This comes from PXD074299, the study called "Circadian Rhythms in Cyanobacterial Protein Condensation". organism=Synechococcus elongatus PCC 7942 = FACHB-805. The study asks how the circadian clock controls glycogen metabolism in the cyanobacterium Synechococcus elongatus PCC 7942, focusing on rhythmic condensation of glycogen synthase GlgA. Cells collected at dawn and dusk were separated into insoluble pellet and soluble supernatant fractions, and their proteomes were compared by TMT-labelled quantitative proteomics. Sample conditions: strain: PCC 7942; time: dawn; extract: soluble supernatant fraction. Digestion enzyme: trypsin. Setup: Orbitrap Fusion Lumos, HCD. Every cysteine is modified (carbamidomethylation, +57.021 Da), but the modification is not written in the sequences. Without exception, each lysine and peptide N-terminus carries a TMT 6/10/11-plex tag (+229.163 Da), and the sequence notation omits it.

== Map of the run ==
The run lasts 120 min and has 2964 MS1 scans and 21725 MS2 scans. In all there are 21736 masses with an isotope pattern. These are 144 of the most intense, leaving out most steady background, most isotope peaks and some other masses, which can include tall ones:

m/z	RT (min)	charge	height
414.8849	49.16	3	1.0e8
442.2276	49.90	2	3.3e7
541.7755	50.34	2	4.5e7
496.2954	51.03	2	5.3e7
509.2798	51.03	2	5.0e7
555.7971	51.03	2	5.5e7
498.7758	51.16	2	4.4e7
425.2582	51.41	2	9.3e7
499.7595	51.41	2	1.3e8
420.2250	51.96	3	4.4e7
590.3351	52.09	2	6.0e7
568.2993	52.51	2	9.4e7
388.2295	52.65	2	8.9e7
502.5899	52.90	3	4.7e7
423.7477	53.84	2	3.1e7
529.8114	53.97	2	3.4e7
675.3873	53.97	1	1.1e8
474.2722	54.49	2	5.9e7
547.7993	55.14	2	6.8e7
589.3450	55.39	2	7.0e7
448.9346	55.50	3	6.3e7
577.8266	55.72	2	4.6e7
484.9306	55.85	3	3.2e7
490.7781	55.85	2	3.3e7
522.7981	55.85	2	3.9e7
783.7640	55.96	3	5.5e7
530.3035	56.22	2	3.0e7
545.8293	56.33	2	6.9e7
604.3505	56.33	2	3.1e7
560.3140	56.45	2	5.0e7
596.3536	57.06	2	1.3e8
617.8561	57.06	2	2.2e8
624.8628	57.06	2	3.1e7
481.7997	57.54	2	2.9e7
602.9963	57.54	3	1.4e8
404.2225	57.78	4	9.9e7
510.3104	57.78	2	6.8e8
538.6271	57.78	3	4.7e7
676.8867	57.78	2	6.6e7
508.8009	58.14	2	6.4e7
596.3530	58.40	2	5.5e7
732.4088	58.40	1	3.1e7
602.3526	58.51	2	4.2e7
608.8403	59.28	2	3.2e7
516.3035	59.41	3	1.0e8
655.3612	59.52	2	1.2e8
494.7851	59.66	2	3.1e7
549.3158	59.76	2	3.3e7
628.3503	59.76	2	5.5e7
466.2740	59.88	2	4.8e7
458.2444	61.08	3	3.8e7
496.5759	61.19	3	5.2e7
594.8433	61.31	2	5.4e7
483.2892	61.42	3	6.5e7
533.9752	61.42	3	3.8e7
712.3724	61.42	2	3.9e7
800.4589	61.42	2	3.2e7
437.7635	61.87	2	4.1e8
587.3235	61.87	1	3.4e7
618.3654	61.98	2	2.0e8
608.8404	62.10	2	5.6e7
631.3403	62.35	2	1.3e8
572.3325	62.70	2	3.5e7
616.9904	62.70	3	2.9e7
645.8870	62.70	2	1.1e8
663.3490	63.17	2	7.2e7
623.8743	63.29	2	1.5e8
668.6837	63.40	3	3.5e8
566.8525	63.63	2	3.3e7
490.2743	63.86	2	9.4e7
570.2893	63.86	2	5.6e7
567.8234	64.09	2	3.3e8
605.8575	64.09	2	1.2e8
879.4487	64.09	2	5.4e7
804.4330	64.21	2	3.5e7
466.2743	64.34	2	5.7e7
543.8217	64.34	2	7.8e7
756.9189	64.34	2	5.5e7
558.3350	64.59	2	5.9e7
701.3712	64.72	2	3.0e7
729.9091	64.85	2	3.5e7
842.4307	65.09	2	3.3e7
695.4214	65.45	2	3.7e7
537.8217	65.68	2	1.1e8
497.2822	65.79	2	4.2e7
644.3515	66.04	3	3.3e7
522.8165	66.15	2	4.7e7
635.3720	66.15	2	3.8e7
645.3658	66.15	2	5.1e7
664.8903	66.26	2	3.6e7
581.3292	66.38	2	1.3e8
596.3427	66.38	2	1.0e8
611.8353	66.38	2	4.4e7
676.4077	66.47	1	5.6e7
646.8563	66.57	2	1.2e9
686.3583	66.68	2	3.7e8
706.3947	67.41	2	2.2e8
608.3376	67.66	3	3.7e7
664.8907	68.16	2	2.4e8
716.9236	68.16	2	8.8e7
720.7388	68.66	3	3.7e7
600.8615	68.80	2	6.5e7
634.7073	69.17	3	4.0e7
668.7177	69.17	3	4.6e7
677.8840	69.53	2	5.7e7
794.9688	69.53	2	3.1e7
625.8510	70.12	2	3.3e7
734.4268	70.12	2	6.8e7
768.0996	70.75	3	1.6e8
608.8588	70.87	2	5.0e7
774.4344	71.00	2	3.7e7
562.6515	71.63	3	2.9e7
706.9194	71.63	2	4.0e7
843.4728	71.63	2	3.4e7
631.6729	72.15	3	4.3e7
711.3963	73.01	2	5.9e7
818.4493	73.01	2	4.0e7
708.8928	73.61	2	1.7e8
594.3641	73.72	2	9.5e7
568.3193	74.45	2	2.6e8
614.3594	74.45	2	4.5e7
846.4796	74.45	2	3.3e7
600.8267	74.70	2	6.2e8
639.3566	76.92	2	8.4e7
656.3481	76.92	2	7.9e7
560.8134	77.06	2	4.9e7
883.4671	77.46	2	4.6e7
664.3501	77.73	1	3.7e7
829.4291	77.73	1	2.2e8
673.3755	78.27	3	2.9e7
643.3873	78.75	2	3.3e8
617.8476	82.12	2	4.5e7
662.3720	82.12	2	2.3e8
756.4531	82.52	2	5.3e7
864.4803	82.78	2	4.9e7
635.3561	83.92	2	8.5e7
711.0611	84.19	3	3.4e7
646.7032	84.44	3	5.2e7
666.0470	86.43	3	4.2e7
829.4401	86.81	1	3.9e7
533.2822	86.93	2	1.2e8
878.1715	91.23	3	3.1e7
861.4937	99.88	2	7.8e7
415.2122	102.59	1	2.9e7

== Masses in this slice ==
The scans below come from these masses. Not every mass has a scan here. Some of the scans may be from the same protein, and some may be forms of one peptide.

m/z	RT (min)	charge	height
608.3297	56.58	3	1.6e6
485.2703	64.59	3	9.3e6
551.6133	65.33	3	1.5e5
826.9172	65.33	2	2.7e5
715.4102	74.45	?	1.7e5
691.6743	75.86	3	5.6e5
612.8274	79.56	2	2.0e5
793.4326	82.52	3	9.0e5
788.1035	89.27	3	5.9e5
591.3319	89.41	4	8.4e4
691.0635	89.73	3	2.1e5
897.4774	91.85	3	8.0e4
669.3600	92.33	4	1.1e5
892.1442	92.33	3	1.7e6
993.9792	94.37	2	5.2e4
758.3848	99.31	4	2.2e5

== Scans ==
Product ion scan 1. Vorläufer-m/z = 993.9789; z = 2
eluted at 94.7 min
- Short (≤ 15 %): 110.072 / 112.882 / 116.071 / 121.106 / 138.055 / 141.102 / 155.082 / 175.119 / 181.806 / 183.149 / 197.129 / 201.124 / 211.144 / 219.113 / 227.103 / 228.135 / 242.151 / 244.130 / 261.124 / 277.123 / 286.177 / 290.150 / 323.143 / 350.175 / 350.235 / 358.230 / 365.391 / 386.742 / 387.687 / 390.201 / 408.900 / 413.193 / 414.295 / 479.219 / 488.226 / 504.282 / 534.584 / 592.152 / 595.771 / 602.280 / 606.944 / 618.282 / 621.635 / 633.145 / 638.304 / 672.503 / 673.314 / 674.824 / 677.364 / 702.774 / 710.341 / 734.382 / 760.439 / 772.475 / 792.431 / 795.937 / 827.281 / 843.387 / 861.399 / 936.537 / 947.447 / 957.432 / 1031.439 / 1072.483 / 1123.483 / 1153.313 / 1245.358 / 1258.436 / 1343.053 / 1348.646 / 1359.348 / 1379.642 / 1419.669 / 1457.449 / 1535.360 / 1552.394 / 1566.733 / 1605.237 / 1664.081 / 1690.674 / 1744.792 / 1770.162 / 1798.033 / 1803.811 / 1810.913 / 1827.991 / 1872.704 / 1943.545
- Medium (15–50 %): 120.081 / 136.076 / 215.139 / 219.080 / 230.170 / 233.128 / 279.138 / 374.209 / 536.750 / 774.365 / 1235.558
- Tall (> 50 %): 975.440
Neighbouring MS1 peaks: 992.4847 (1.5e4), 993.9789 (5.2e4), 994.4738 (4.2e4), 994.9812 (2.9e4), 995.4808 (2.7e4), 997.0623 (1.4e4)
Ranking:
1. CPDATSNPYLAFAAM[+15.9949]L - confident, 99%
Protein: Glutamine synthetase (Synpcc7942_2156, Q31L83)
Identified fragments: 120.08 immonium F, 136.08 immonium Y, 215.14 y2-CH4SO, 230.17 tag ion, 261.12 y2-H2O, 279.14 y2, 286.18 y3-CH4SO, 290.15 AFA internal, 350.18 y3, 374.21 PYL internal, 390.20 b1, 504.28 y5-CH4SO, 602.28 b3, 673.31 b4, 774.37 b5, 843.39 b6-H2O, 861.40 b6, 947.45 a7, 957.43 b7-H2O, 975.44 b7, 1072.48 b8, 1235.56 b9, 1348.65 b10, 1419.67 b11, 1566.73 b12

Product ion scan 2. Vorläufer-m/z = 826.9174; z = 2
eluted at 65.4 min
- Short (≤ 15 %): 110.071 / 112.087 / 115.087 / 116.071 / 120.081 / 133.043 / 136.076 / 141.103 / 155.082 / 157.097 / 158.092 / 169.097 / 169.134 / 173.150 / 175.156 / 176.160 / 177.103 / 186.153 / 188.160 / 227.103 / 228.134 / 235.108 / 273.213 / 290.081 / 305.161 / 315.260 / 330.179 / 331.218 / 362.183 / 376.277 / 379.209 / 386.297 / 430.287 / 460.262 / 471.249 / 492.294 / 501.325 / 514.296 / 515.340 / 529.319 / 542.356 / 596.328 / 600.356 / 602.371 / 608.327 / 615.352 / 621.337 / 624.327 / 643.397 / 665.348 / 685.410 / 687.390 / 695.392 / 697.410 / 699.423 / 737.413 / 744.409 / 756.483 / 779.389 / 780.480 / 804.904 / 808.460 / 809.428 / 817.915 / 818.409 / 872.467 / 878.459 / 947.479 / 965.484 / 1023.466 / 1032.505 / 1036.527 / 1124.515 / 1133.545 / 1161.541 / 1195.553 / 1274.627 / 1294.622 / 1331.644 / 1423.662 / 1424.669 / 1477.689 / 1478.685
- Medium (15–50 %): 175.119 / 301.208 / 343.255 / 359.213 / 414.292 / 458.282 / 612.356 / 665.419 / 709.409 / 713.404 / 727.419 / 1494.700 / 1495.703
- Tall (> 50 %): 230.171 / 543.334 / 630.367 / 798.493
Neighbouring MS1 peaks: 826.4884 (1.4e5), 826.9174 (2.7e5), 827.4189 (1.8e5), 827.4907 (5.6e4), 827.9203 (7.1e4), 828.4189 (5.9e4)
Ranking:
1. EVATGGQCELGFR - confident, 99%
Protein: Glutamine synthetase (Synpcc7942_2156, Q31L83)
Identified fragments: 112.09 immonium R-NH3, 120.08 immonium F, 133.04 immonium C(cam), 158.09 y1-NH3, 175.12 y1, 230.17 tag ion, 305.16 y2-NH3, 331.22 a1, 359.21 b1, 362.18 y3-NH3, 379.21 y3, 430.29 a2, 458.28 b2, 492.29 y4, 501.33 a3, 529.32 b3, 602.37 a4, 612.36 b4-H2O, 621.34 y5, 630.37 b4, 687.39 b5, 744.41 b6, 817.92 precursor-H2O++, 818.41 precursor-NH3++, 872.47 b7, 1023.47 y9, 1032.51 b8, 1124.52 y10, 1133.55 a9, 1161.54 b9, 1195.55 y11, 1274.63 b10, 1294.62 y12, 1331.64 b11

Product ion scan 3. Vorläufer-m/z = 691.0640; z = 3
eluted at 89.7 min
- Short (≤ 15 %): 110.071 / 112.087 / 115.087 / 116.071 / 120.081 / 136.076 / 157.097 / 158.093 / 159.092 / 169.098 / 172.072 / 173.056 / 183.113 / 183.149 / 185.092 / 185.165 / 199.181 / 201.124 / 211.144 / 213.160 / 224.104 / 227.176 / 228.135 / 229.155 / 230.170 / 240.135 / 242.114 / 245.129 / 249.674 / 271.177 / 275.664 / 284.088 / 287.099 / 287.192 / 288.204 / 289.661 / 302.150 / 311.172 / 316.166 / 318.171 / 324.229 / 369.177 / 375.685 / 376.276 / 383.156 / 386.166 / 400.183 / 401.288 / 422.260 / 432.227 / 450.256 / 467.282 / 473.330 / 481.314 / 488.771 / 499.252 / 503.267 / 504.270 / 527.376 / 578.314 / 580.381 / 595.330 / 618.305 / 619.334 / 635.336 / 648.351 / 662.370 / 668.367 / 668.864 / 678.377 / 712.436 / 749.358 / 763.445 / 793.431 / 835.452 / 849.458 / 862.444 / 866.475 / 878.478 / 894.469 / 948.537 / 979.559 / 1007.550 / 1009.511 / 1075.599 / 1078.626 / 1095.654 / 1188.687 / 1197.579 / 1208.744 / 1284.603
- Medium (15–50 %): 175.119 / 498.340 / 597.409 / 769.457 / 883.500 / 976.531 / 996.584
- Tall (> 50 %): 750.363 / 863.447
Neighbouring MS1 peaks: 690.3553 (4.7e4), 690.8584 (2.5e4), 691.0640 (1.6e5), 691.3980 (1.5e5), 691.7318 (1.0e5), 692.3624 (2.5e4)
Ranking:
1. GYQGDLLVLNGDVPLLR - confident, 99%
Protein: Bifunctional protein GlmU (glmU, Q31RJ9)
Identified fragments: 112.09 immonium R-NH3, 136.08 immonium Y, 158.09 y1-NH3, 172.07 NG internal, 173.06 GD internal, 175.12 y1, 183.15 PL-CO internal, 185.17 LV-CO internal, 199.18 LL-CO internal, 211.14 PL internal, 213.16 LV internal, 227.18 LL internal, 228.14 LN internal, 230.17 tag ion, 249.67 y4++, 271.18 y2-NH3, 287.10 NGD internal, 287.19 b1, 288.20 y2, 324.23 PLL internal, 369.18 GDVP internal, 386.17 NGDV internal, 400.18 LNGD internal, 401.29 y3, 422.26 a2, 450.26 b2, 481.31 y4-NH3, 498.34 y4, 578.31 b3, 580.38 y5-NH3, 597.41 y5, 618.31 b4-NH3, 635.34 b4, 712.44 y6, 750.36 b5, 769.46 y7, 835.45 a6, 863.45 b6, 866.48 y8-NH3, 883.50 y8, 948.54 a7, 976.53 b7, 979.56 y9-NH3, 996.58 y9, 1075.60 b8, 1078.63 y10-NH3, 1095.65 y10, 1188.69 b9, 1208.74 y11

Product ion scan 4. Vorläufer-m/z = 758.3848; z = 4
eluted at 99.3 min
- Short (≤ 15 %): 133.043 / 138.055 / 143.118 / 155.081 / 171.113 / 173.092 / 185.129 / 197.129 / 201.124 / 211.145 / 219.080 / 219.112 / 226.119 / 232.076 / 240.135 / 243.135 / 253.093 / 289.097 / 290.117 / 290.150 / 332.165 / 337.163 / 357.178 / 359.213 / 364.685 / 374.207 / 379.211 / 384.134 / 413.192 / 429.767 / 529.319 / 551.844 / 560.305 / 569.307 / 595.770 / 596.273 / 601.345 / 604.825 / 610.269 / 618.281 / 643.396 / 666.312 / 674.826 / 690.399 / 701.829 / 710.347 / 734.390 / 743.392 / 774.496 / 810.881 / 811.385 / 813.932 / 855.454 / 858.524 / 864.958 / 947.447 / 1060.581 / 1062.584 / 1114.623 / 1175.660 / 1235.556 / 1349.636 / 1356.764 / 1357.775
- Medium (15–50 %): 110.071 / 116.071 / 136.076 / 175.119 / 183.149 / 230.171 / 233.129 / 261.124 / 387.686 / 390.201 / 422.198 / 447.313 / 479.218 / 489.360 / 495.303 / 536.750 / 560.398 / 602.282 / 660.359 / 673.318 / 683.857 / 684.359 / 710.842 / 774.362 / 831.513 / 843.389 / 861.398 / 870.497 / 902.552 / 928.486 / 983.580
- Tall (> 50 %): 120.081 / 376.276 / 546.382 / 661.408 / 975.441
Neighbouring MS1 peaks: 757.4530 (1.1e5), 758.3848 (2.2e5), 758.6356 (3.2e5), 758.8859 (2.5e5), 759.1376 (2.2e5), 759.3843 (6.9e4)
Against scan 1, the neutral mass is about 1043.57 Da heavier. Shared peaks include that scan's b1, b3, b4, b5, b6, b7 and b9.
Ranking:
1. CPDATSNPYLAFAAM[+15.9949]LCAGIDGIK - confident, 99%
Protein: Glutamine synthetase (Synpcc7942_2156, Q31L83)
Identified fragments: 120.08 immonium F, 133.04 immonium C(cam), 136.08 immonium Y, 230.17 tag ion, 289.10 CAG internal, 290.12 AAM[+15.9949] internal, 290.15 AFA internal, 332.17 AM[+15.9949]L internal, 357.18 AGID internal, 374.21 PYL internal, 376.28 y1, 390.20 b1, 489.36 y2, 546.38 y3, 602.28 b3, 643.40 y4-H2O, 661.41 y4, 673.32 b4, 774.36 b5, 774.50 y5, 831.51 y6, 843.39 b6-H2O, 861.40 b6, 902.55 y7, 947.45 a7, 975.44 b7, 1062.58 y8, 1175.66 y9, 1235.56 b9

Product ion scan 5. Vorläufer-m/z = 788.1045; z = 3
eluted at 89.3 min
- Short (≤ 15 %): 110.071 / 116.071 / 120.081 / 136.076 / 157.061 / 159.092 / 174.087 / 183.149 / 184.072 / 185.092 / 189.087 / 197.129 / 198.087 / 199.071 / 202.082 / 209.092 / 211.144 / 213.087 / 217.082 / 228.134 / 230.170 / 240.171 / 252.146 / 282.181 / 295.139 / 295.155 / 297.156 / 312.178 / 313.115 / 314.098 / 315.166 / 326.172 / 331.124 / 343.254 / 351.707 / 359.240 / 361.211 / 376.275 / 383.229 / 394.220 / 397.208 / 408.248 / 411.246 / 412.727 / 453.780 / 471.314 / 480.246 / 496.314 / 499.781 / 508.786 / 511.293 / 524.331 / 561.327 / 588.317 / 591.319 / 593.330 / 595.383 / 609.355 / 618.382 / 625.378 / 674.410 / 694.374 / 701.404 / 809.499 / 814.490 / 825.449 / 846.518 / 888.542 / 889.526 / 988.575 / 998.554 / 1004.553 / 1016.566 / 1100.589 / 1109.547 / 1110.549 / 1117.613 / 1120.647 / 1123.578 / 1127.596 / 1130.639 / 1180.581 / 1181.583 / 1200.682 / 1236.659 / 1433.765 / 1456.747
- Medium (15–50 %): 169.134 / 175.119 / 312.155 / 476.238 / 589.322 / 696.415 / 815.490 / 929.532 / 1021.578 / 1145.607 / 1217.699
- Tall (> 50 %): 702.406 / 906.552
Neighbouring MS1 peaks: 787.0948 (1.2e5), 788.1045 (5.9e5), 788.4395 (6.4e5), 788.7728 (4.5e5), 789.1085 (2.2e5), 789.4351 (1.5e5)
Ranking:
1. MDILINSEPVDPLATIVHR - confident, 99%
Protein: Elongation factor 4 (lepA, Q31R08)
Identified fragments: 110.07 immonium H, 169.13 PV-CO internal, 174.09 NS-CO internal, 175.12 y1, 183.15 PL-CO internal, 184.07 NS-H2O internal, 185.09 DP-CO internal, 189.09 SE-CO internal, 197.13 PV internal, 199.07 SE-H2O internal, 202.08 NS internal, 211.14 PL internal, 213.09 DP internal, 217.08 SE internal, 228.13 IN internal, 230.17 tag ion, 282.18 PLA internal, 295.16 y2-NH3, 297.16 INS-H2O internal, 312.16 PVD internal, 312.18 y2, 313.12 NSE-H2O internal, 315.17 INS internal, 326.17 EPV internal, 331.12 NSE internal, 361.21 b1, 383.23 PLAT internal, 394.22 y3-NH3, 397.21 DPLA internal, 411.25 y3, 453.78 y8++, 476.24 b2, 496.31 PLATI internal, 511.29 y9++, 524.33 y4, 561.33 a3, 589.32 b3, 593.33 PVDPLA internal, 595.38 PLATIV internal, 609.36 y11++, 625.38 y5, 674.41 a4, 696.42 y6, 702.41 b4, 809.50 y7, 815.49 b5, 888.54 y8-H2O, 889.53 y8-NH3, 906.55 y8, 929.53 b6, 988.58 a7, 998.55 b7-H2O, 1004.55 y9-NH3, 1016.57 b7, 1021.58 y9, 1117.61 a8, 1120.65 y10, 1127.60 b8-H2O, 1145.61 b8, 1200.68 y11-NH3, 1217.70 y11, 1433.77 y13, 1456.75 b11

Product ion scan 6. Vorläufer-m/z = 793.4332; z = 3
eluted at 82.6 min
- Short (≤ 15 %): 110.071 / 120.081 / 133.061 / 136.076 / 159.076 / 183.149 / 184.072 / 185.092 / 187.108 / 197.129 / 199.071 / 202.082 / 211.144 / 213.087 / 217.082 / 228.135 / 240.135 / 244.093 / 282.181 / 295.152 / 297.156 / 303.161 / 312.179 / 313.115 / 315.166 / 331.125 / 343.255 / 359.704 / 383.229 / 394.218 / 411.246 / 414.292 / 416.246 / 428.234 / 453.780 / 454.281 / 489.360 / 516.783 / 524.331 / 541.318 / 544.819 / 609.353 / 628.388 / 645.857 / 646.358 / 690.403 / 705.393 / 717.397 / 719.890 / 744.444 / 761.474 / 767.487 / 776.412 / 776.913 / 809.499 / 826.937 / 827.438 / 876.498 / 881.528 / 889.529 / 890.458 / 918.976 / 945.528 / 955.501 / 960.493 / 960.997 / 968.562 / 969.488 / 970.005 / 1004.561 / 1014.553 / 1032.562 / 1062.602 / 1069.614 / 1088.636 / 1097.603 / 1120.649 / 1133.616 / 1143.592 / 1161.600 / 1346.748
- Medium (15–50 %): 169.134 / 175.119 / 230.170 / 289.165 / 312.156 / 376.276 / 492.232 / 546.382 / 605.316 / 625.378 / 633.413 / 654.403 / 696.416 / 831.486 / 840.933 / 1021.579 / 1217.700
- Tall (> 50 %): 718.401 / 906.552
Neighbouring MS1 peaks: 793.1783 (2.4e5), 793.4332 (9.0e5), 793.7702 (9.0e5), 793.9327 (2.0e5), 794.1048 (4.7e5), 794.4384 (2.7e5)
Relative to scan 5, this peptide measures about 15.99 Da heavier. Shared peaks include that scan's y6, y7, y8, y8++, y9, y10, y11 and y11++. Moved by the same mass: that scan's b2 to 492.23, b3 to 605.32, b4 to 718.40, b5 to 831.49, b6 to 945.53.
Ranking:
1. M[+15.9949]DILINSEPVDPLATIVHR - confident, 99%
Protein: Elongation factor 4 (lepA, Q31R08)
Identified fragments: 110.07 immonium H, 169.13 PV-CO internal, 175.12 y1, 183.15 PL-CO internal, 184.07 NS-H2O internal, 185.09 DP-CO internal, 197.13 PV internal, 199.07 SE-H2O internal, 202.08 NS internal, 211.14 PL internal, 213.09 DP internal, 217.08 SE internal, 228.14 IN internal, 230.17 tag ion, 282.18 PLA internal, 295.15 y2-NH3, 297.16 INS-H2O internal, 312.16 PVD internal, 312.18 y2, 313.12 NSE-H2O internal, 315.17 INS internal, 331.13 NSE internal, 383.23 PLAT internal, 394.22 y3-NH3, 411.25 y3, 428.23 b2-CH4SO, 453.78 y8++, 454.28 y8++ isotope, 492.23 b2, 524.33 y4, 541.32 b3-CH4SO, 605.32 b3, 609.35 y11++, 625.38 y5, 654.40 b4-CH4SO, 690.40 a4, 696.42 y6, 717.40 y13++, 718.40 b4, 767.49 b5-CH4SO, 809.50 y7, 831.49 b5, 881.53 b6-CH4SO, 889.53 y8-NH3, 906.55 y8, 945.53 b6, 968.56 b7-CH4SO, 1004.56 y9-NH3, 1014.55 b7-H2O, 1021.58 y9, 1032.56 b7, 1097.60 b8-CH4SO, 1120.65 y10, 1133.62 a8, 1143.59 b8-H2O, 1161.60 b8, 1217.70 y11, 1346.75 y12

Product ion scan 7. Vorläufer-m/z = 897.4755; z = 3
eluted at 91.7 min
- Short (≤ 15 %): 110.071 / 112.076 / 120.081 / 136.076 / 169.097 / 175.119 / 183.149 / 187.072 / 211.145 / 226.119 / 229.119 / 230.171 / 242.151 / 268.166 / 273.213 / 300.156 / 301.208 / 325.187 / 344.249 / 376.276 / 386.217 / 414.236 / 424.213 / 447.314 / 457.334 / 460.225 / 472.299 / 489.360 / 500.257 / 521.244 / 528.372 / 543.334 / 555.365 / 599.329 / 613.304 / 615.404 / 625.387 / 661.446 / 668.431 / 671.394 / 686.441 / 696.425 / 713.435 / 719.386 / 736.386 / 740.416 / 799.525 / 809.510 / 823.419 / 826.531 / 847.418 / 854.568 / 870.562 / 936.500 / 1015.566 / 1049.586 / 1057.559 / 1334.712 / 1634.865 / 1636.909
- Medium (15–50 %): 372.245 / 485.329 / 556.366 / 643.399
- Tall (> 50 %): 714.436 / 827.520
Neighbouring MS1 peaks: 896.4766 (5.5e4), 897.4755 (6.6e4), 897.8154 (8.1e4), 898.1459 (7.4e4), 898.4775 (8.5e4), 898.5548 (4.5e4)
Ranking:
1. LEAQCP[+15.9949]IGELDAVLLSHVNPNR - unlikely, 30%
Protein: Flavoprotein (Synpcc7942_1810, Q31M79), if the peptide is right
Identified fragments: 110.07 immonium H, 175.12 y1, 230.17 tag ion, 386.22 y3, 472.30 b2, 500.26 y4, 543.33 b3, 599.33 y5, 643.40 a4, 671.39 b4, 736.39 y6, 823.42 y7, 936.50 y8, 1049.59 y9, 1057.56 b7, 1334.71 y12

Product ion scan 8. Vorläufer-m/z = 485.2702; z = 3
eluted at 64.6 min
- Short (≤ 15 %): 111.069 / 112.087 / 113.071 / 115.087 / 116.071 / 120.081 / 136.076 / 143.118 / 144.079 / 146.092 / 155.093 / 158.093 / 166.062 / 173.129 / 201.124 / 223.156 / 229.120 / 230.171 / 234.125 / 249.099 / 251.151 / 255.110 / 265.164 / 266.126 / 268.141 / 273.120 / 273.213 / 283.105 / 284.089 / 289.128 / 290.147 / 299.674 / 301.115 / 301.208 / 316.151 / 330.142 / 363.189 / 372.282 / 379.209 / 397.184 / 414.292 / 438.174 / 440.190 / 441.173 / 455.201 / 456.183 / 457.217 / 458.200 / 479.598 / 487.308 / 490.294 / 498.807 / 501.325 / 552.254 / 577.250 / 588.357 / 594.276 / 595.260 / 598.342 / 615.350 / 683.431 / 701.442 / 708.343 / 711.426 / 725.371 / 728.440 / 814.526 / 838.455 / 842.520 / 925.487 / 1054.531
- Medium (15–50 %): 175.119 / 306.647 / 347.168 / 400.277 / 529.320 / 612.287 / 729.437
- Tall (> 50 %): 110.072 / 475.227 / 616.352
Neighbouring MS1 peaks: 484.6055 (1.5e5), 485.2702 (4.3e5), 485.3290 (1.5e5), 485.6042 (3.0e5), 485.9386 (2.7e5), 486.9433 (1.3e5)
Ranking:
1. AVESLLHQGDR - confident, 99%
Protein: Flavoprotein (Synpcc7942_1810, Q31M79)
Identified fragments: 110.07 immonium H, 112.09 immonium R-NH3, 158.09 y1-NH3, 173.13 SL-CO internal, 175.12 y1, 201.12 SL internal, 223.16 LH-CO internal, 229.12 VE internal, 230.17 tag ion, 251.15 LH internal, 266.13 HQ internal, 273.12 y2-NH3, 273.21 a1, 290.15 y2, 301.12 QGD internal, 301.21 b1, 306.65 y5++, 316.15 VES internal, 330.14 y3-NH3, 347.17 y3, 363.19 y6++, 372.28 a2, 379.21 LHQ internal, 400.28 b2, 438.17 HQGD internal, 457.22 y4-H2O, 458.20 y4-NH3, 475.23 y4, 479.60 precursor-NH3+++, 490.29 b7++, 501.33 a3, 529.32 b3, 588.36 a4, 594.28 y5-H2O, 595.26 y5-NH3, 598.34 b4-H2O, 612.29 y5, 616.35 b4, 701.44 a5, 708.34 y6-NH3, 711.43 b5-H2O, 725.37 y6, 729.44 b5, 814.53 a6, 838.46 y7, 842.52 b6, 925.49 y8, 1054.53 y9

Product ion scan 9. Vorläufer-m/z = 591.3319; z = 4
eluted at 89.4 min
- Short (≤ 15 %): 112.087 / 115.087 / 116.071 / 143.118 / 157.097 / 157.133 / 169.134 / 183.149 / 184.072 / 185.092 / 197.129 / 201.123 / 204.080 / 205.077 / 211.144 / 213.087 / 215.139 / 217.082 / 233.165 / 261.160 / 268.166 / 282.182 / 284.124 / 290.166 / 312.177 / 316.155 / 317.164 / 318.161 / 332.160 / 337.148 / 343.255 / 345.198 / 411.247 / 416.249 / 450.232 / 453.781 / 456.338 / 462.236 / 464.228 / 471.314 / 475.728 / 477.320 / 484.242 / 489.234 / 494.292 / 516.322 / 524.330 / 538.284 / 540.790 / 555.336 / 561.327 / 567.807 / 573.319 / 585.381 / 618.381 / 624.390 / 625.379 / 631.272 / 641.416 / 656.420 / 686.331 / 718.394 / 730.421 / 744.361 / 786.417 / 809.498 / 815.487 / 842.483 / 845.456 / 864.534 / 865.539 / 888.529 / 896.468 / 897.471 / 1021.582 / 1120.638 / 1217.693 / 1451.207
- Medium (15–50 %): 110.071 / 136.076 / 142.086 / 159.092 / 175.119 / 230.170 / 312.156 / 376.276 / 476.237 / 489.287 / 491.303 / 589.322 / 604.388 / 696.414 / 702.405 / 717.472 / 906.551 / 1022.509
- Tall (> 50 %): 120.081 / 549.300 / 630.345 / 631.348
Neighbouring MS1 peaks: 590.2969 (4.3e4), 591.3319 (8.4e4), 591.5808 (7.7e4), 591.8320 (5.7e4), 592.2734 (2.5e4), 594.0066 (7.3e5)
The same neutral mass as scan 5, in a different charge state and at about the same time. Recurring here: that scan's y5, y6, y7, y8, y8++, y9, y10 and y11.
Ranking:
1. MDILINSEPVDPLATIVHR - confident, 99%
Protein: Elongation factor 4 (lepA, Q31R08)
Identified fragments: 110.07 immonium H, 112.09 immonium R-NH3, 175.12 y1, 230.17 tag ion, 282.18 PLA internal, 312.16 PVD internal, 312.18 y2, 411.25 y3, 453.78 y8++, 476.24 b2, 524.33 y4, 561.33 a3, 589.32 b3, 625.38 y5, 696.41 y6, 702.41 b4, 809.50 y7, 815.49 b5, 906.55 y8, 1021.58 y9, 1120.64 y10, 1217.69 y11

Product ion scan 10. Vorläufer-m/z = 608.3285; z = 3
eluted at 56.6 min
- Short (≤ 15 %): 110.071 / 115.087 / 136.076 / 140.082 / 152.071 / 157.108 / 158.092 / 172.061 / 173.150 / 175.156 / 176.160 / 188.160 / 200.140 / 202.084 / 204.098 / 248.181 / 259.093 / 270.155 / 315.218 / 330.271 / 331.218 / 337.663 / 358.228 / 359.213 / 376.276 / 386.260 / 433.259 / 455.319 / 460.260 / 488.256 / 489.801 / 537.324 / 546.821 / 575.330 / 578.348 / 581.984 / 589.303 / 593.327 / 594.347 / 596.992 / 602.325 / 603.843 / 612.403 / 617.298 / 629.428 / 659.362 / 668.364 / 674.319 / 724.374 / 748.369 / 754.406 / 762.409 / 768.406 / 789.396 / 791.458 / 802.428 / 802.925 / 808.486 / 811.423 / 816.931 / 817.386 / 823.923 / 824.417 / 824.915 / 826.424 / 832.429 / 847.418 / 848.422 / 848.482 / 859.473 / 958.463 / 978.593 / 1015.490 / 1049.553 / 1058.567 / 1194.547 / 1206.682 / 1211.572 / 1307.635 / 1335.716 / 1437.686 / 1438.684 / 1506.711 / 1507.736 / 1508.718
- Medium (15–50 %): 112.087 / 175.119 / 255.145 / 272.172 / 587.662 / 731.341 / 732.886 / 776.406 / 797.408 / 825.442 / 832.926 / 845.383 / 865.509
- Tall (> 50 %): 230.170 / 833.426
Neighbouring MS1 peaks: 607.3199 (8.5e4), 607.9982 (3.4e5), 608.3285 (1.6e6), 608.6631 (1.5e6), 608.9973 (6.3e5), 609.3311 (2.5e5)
Ranking: unassigned

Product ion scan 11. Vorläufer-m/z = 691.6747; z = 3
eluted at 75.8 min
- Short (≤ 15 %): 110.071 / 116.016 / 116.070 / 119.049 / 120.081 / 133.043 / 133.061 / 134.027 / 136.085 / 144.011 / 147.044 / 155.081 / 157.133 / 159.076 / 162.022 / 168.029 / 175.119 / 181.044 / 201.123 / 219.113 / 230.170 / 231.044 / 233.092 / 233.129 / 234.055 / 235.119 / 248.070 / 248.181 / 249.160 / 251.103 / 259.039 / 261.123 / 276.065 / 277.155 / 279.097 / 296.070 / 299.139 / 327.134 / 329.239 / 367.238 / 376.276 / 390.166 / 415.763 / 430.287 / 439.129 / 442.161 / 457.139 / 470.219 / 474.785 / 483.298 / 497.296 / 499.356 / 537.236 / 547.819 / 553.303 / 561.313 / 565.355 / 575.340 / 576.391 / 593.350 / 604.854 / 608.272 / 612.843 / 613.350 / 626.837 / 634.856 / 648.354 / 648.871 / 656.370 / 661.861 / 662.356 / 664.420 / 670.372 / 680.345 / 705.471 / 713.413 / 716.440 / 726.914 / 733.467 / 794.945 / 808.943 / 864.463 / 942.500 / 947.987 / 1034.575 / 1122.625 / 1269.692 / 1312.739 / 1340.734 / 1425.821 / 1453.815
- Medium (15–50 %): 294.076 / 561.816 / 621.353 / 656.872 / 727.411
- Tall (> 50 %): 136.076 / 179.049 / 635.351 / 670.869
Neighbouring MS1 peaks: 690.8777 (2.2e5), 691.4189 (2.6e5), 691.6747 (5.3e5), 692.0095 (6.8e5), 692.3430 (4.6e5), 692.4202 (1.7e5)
Ranking:
1. LRPHPYEFALYYDC - confident, 99%
Protein: Glutamine synthetase (Synpcc7942_2156, Q31L83)
Identified fragments: 110.07 immonium H, 120.08 immonium F, 133.04 immonium C(cam), 136.08 immonium Y, 179.05 y1, 219.11 FA internal, 230.17 tag ion, 233.13 PY-CO internal, 235.12 PH internal, 249.16 LY-CO internal, 251.10 YD-CO internal, 261.12 PY internal, 276.07 y2-H2O, 277.16 LY internal, 279.10 YD internal, 294.08 y2, 299.14 YY-CO internal, 327.13 YY internal, 367.24 b4++, 390.17 PYE internal, 415.76 b5++, 439.13 y3-H2O, 442.16 YYD internal, 457.14 y3, 497.30 b6++, 499.36 b2, 537.24 PYEF internal, 553.30 b7-NH3++, 561.82 b7++, 608.27 PYEFA internal, 626.84 b8-NH3++, 635.35 b8++, 661.86 b9-H2O++, 662.36 b9-NH3++, 670.87 b9++, 705.47 a4, 716.44 b4-NH3, 727.41 b10++, 733.47 b4, 808.94 b11++, 947.99 b13++, 1122.63 b7, 1269.69 b8, 1312.74 a9, 1340.73 b9, 1425.82 a10, 1453.82 b10

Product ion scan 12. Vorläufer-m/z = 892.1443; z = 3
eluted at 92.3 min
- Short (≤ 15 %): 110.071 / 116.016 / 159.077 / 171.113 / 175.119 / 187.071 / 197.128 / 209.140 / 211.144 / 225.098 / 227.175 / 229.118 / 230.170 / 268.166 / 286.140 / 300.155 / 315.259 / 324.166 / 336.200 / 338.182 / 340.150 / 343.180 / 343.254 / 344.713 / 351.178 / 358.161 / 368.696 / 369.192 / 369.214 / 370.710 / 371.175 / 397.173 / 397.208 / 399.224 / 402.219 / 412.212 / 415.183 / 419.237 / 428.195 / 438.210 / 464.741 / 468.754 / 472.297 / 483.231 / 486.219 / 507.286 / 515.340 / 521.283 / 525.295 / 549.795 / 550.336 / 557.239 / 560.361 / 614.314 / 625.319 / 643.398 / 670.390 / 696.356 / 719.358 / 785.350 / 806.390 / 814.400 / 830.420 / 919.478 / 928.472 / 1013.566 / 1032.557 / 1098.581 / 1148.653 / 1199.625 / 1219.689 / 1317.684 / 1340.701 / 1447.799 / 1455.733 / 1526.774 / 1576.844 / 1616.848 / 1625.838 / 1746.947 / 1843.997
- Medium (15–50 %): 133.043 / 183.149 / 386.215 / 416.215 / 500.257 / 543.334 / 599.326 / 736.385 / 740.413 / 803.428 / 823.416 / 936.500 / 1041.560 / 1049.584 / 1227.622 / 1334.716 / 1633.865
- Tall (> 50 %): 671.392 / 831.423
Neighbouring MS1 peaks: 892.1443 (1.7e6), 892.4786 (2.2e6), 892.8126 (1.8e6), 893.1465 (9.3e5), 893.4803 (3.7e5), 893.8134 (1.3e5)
Ranking:
1. LEAQCPIGELDAVLLSHVNPNR - confident, 99%
Protein: Flavoprotein (Synpcc7942_1810, Q31M79)
Identified fragments: 110.07 immonium H, 133.04 immonium C(cam), 159.08 GE-CO internal, 171.11 IG internal, 175.12 y1, 183.15 PI-CO internal, 187.07 GE internal, 211.14 PI internal, 225.10 SH internal, 227.18 LL internal, 229.12 LD internal, 230.17 tag ion, 268.17 PIG internal, 286.14 DAV internal, 300.16 IGE internal, 315.26 a1, 324.17 SHV internal, 338.18 LSH internal, 340.15 ELD-H2O internal, 343.25 b1, 351.18 HVN internal, 358.16 ELD internal, 368.70 y6++, 369.19 y3-NH3, 371.18 CPI internal, 386.22 y3, 397.21 PIGE internal, 399.22 LDAV internal, 412.21 y7++, 415.18 GELD internal, 428.20 CPIG internal, 438.21 SHVN internal, 468.75 y8++, 472.30 b2, 483.23 y4-NH3, 500.26 y4, 515.34 a3, 525.30 y9++, 543.33 b3, 599.33 y5, 625.32 PIGELD internal, 643.40 a4, 671.39 b4, 719.36 y6-NH3, 736.39 y6, 803.43 a5, 806.39 y7-NH3, 814.40 b5-NH3, 823.42 y7, 831.42 b5, 919.48 y8-NH3, 928.47 b6, 936.50 y8, 1013.57 a7, 1032.56 y9-NH3, 1041.56 b7, 1049.58 y9, 1098.58 b8, 1148.65 y10, 1199.63 a9, 1219.69 y11, 1227.62 b9, 1317.68 y12-NH3, 1334.72 y12, 1340.70 b10, 1447.80 y13, 1455.73 b11, 1526.77 b12, 1576.84 y14, 1616.85 y15-NH3, 1625.84 b13, 1633.87 y15, 1746.95 y16, 1844.00 y17

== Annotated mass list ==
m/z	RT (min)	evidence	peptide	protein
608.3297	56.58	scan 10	no label	-
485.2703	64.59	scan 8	AVESLLHQGDR	Flavoprotein (Q31M79)
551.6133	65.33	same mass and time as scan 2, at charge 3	EVATGGQCELGFR	Glutamine synthetase (Q31L83)
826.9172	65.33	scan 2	EVATGGQCELGFR	Glutamine synthetase (Q31L83)
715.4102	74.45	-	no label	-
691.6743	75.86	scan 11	LRPHPYEFALYYDC	Glutamine synthetase (Q31L83)
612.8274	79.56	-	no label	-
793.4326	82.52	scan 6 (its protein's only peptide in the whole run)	M[+15.9949]DILINSEPVDPLATIVHR	lepA (rests on one peptide)
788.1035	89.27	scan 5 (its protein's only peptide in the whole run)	MDILINSEPVDPLATIVHR	lepA (rests on one peptide)
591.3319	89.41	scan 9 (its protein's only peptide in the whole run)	MDILINSEPVDPLATIVHR	lepA (rests on one peptide)
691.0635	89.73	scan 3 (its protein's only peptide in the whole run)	GYQGDLLVLNGDVPLLR	glmU (rests on one peptide)
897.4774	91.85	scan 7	LEAQCP[+15.9949]IGELDAVLLSHVNPNR (only a guess)	Flavoprotein (Q31M79), if the peptide is right
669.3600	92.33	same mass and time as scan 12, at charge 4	LEAQCPIGELDAVLLSHVNPNR	Flavoprotein (Q31M79)
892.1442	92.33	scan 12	LEAQCPIGELDAVLLSHVNPNR	Flavoprotein (Q31M79)
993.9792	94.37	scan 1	CPDATSNPYLAFAAM[+15.9949]L	Glutamine synthetase (Q31L83)
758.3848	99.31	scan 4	CPDATSNPYLAFAAM[+15.9949]LCAGIDGIK	Glutamine synthetase (Q31L83)

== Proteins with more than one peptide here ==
- Scans 1, 2, 4 and 11: 4 peptides of Glutamine synthetase (Synpcc7942_2156, Q31L83). These scans cover residues 215-227, 364-387 and 460-473 of its 473 residues.
- Scans 8 and 12: 2 peptides of Flavoprotein (Synpcc7942_1810, Q31M79). These scans cover residues 71-92 and 480-490 of its 584 residues. Scan 7 may belong here too.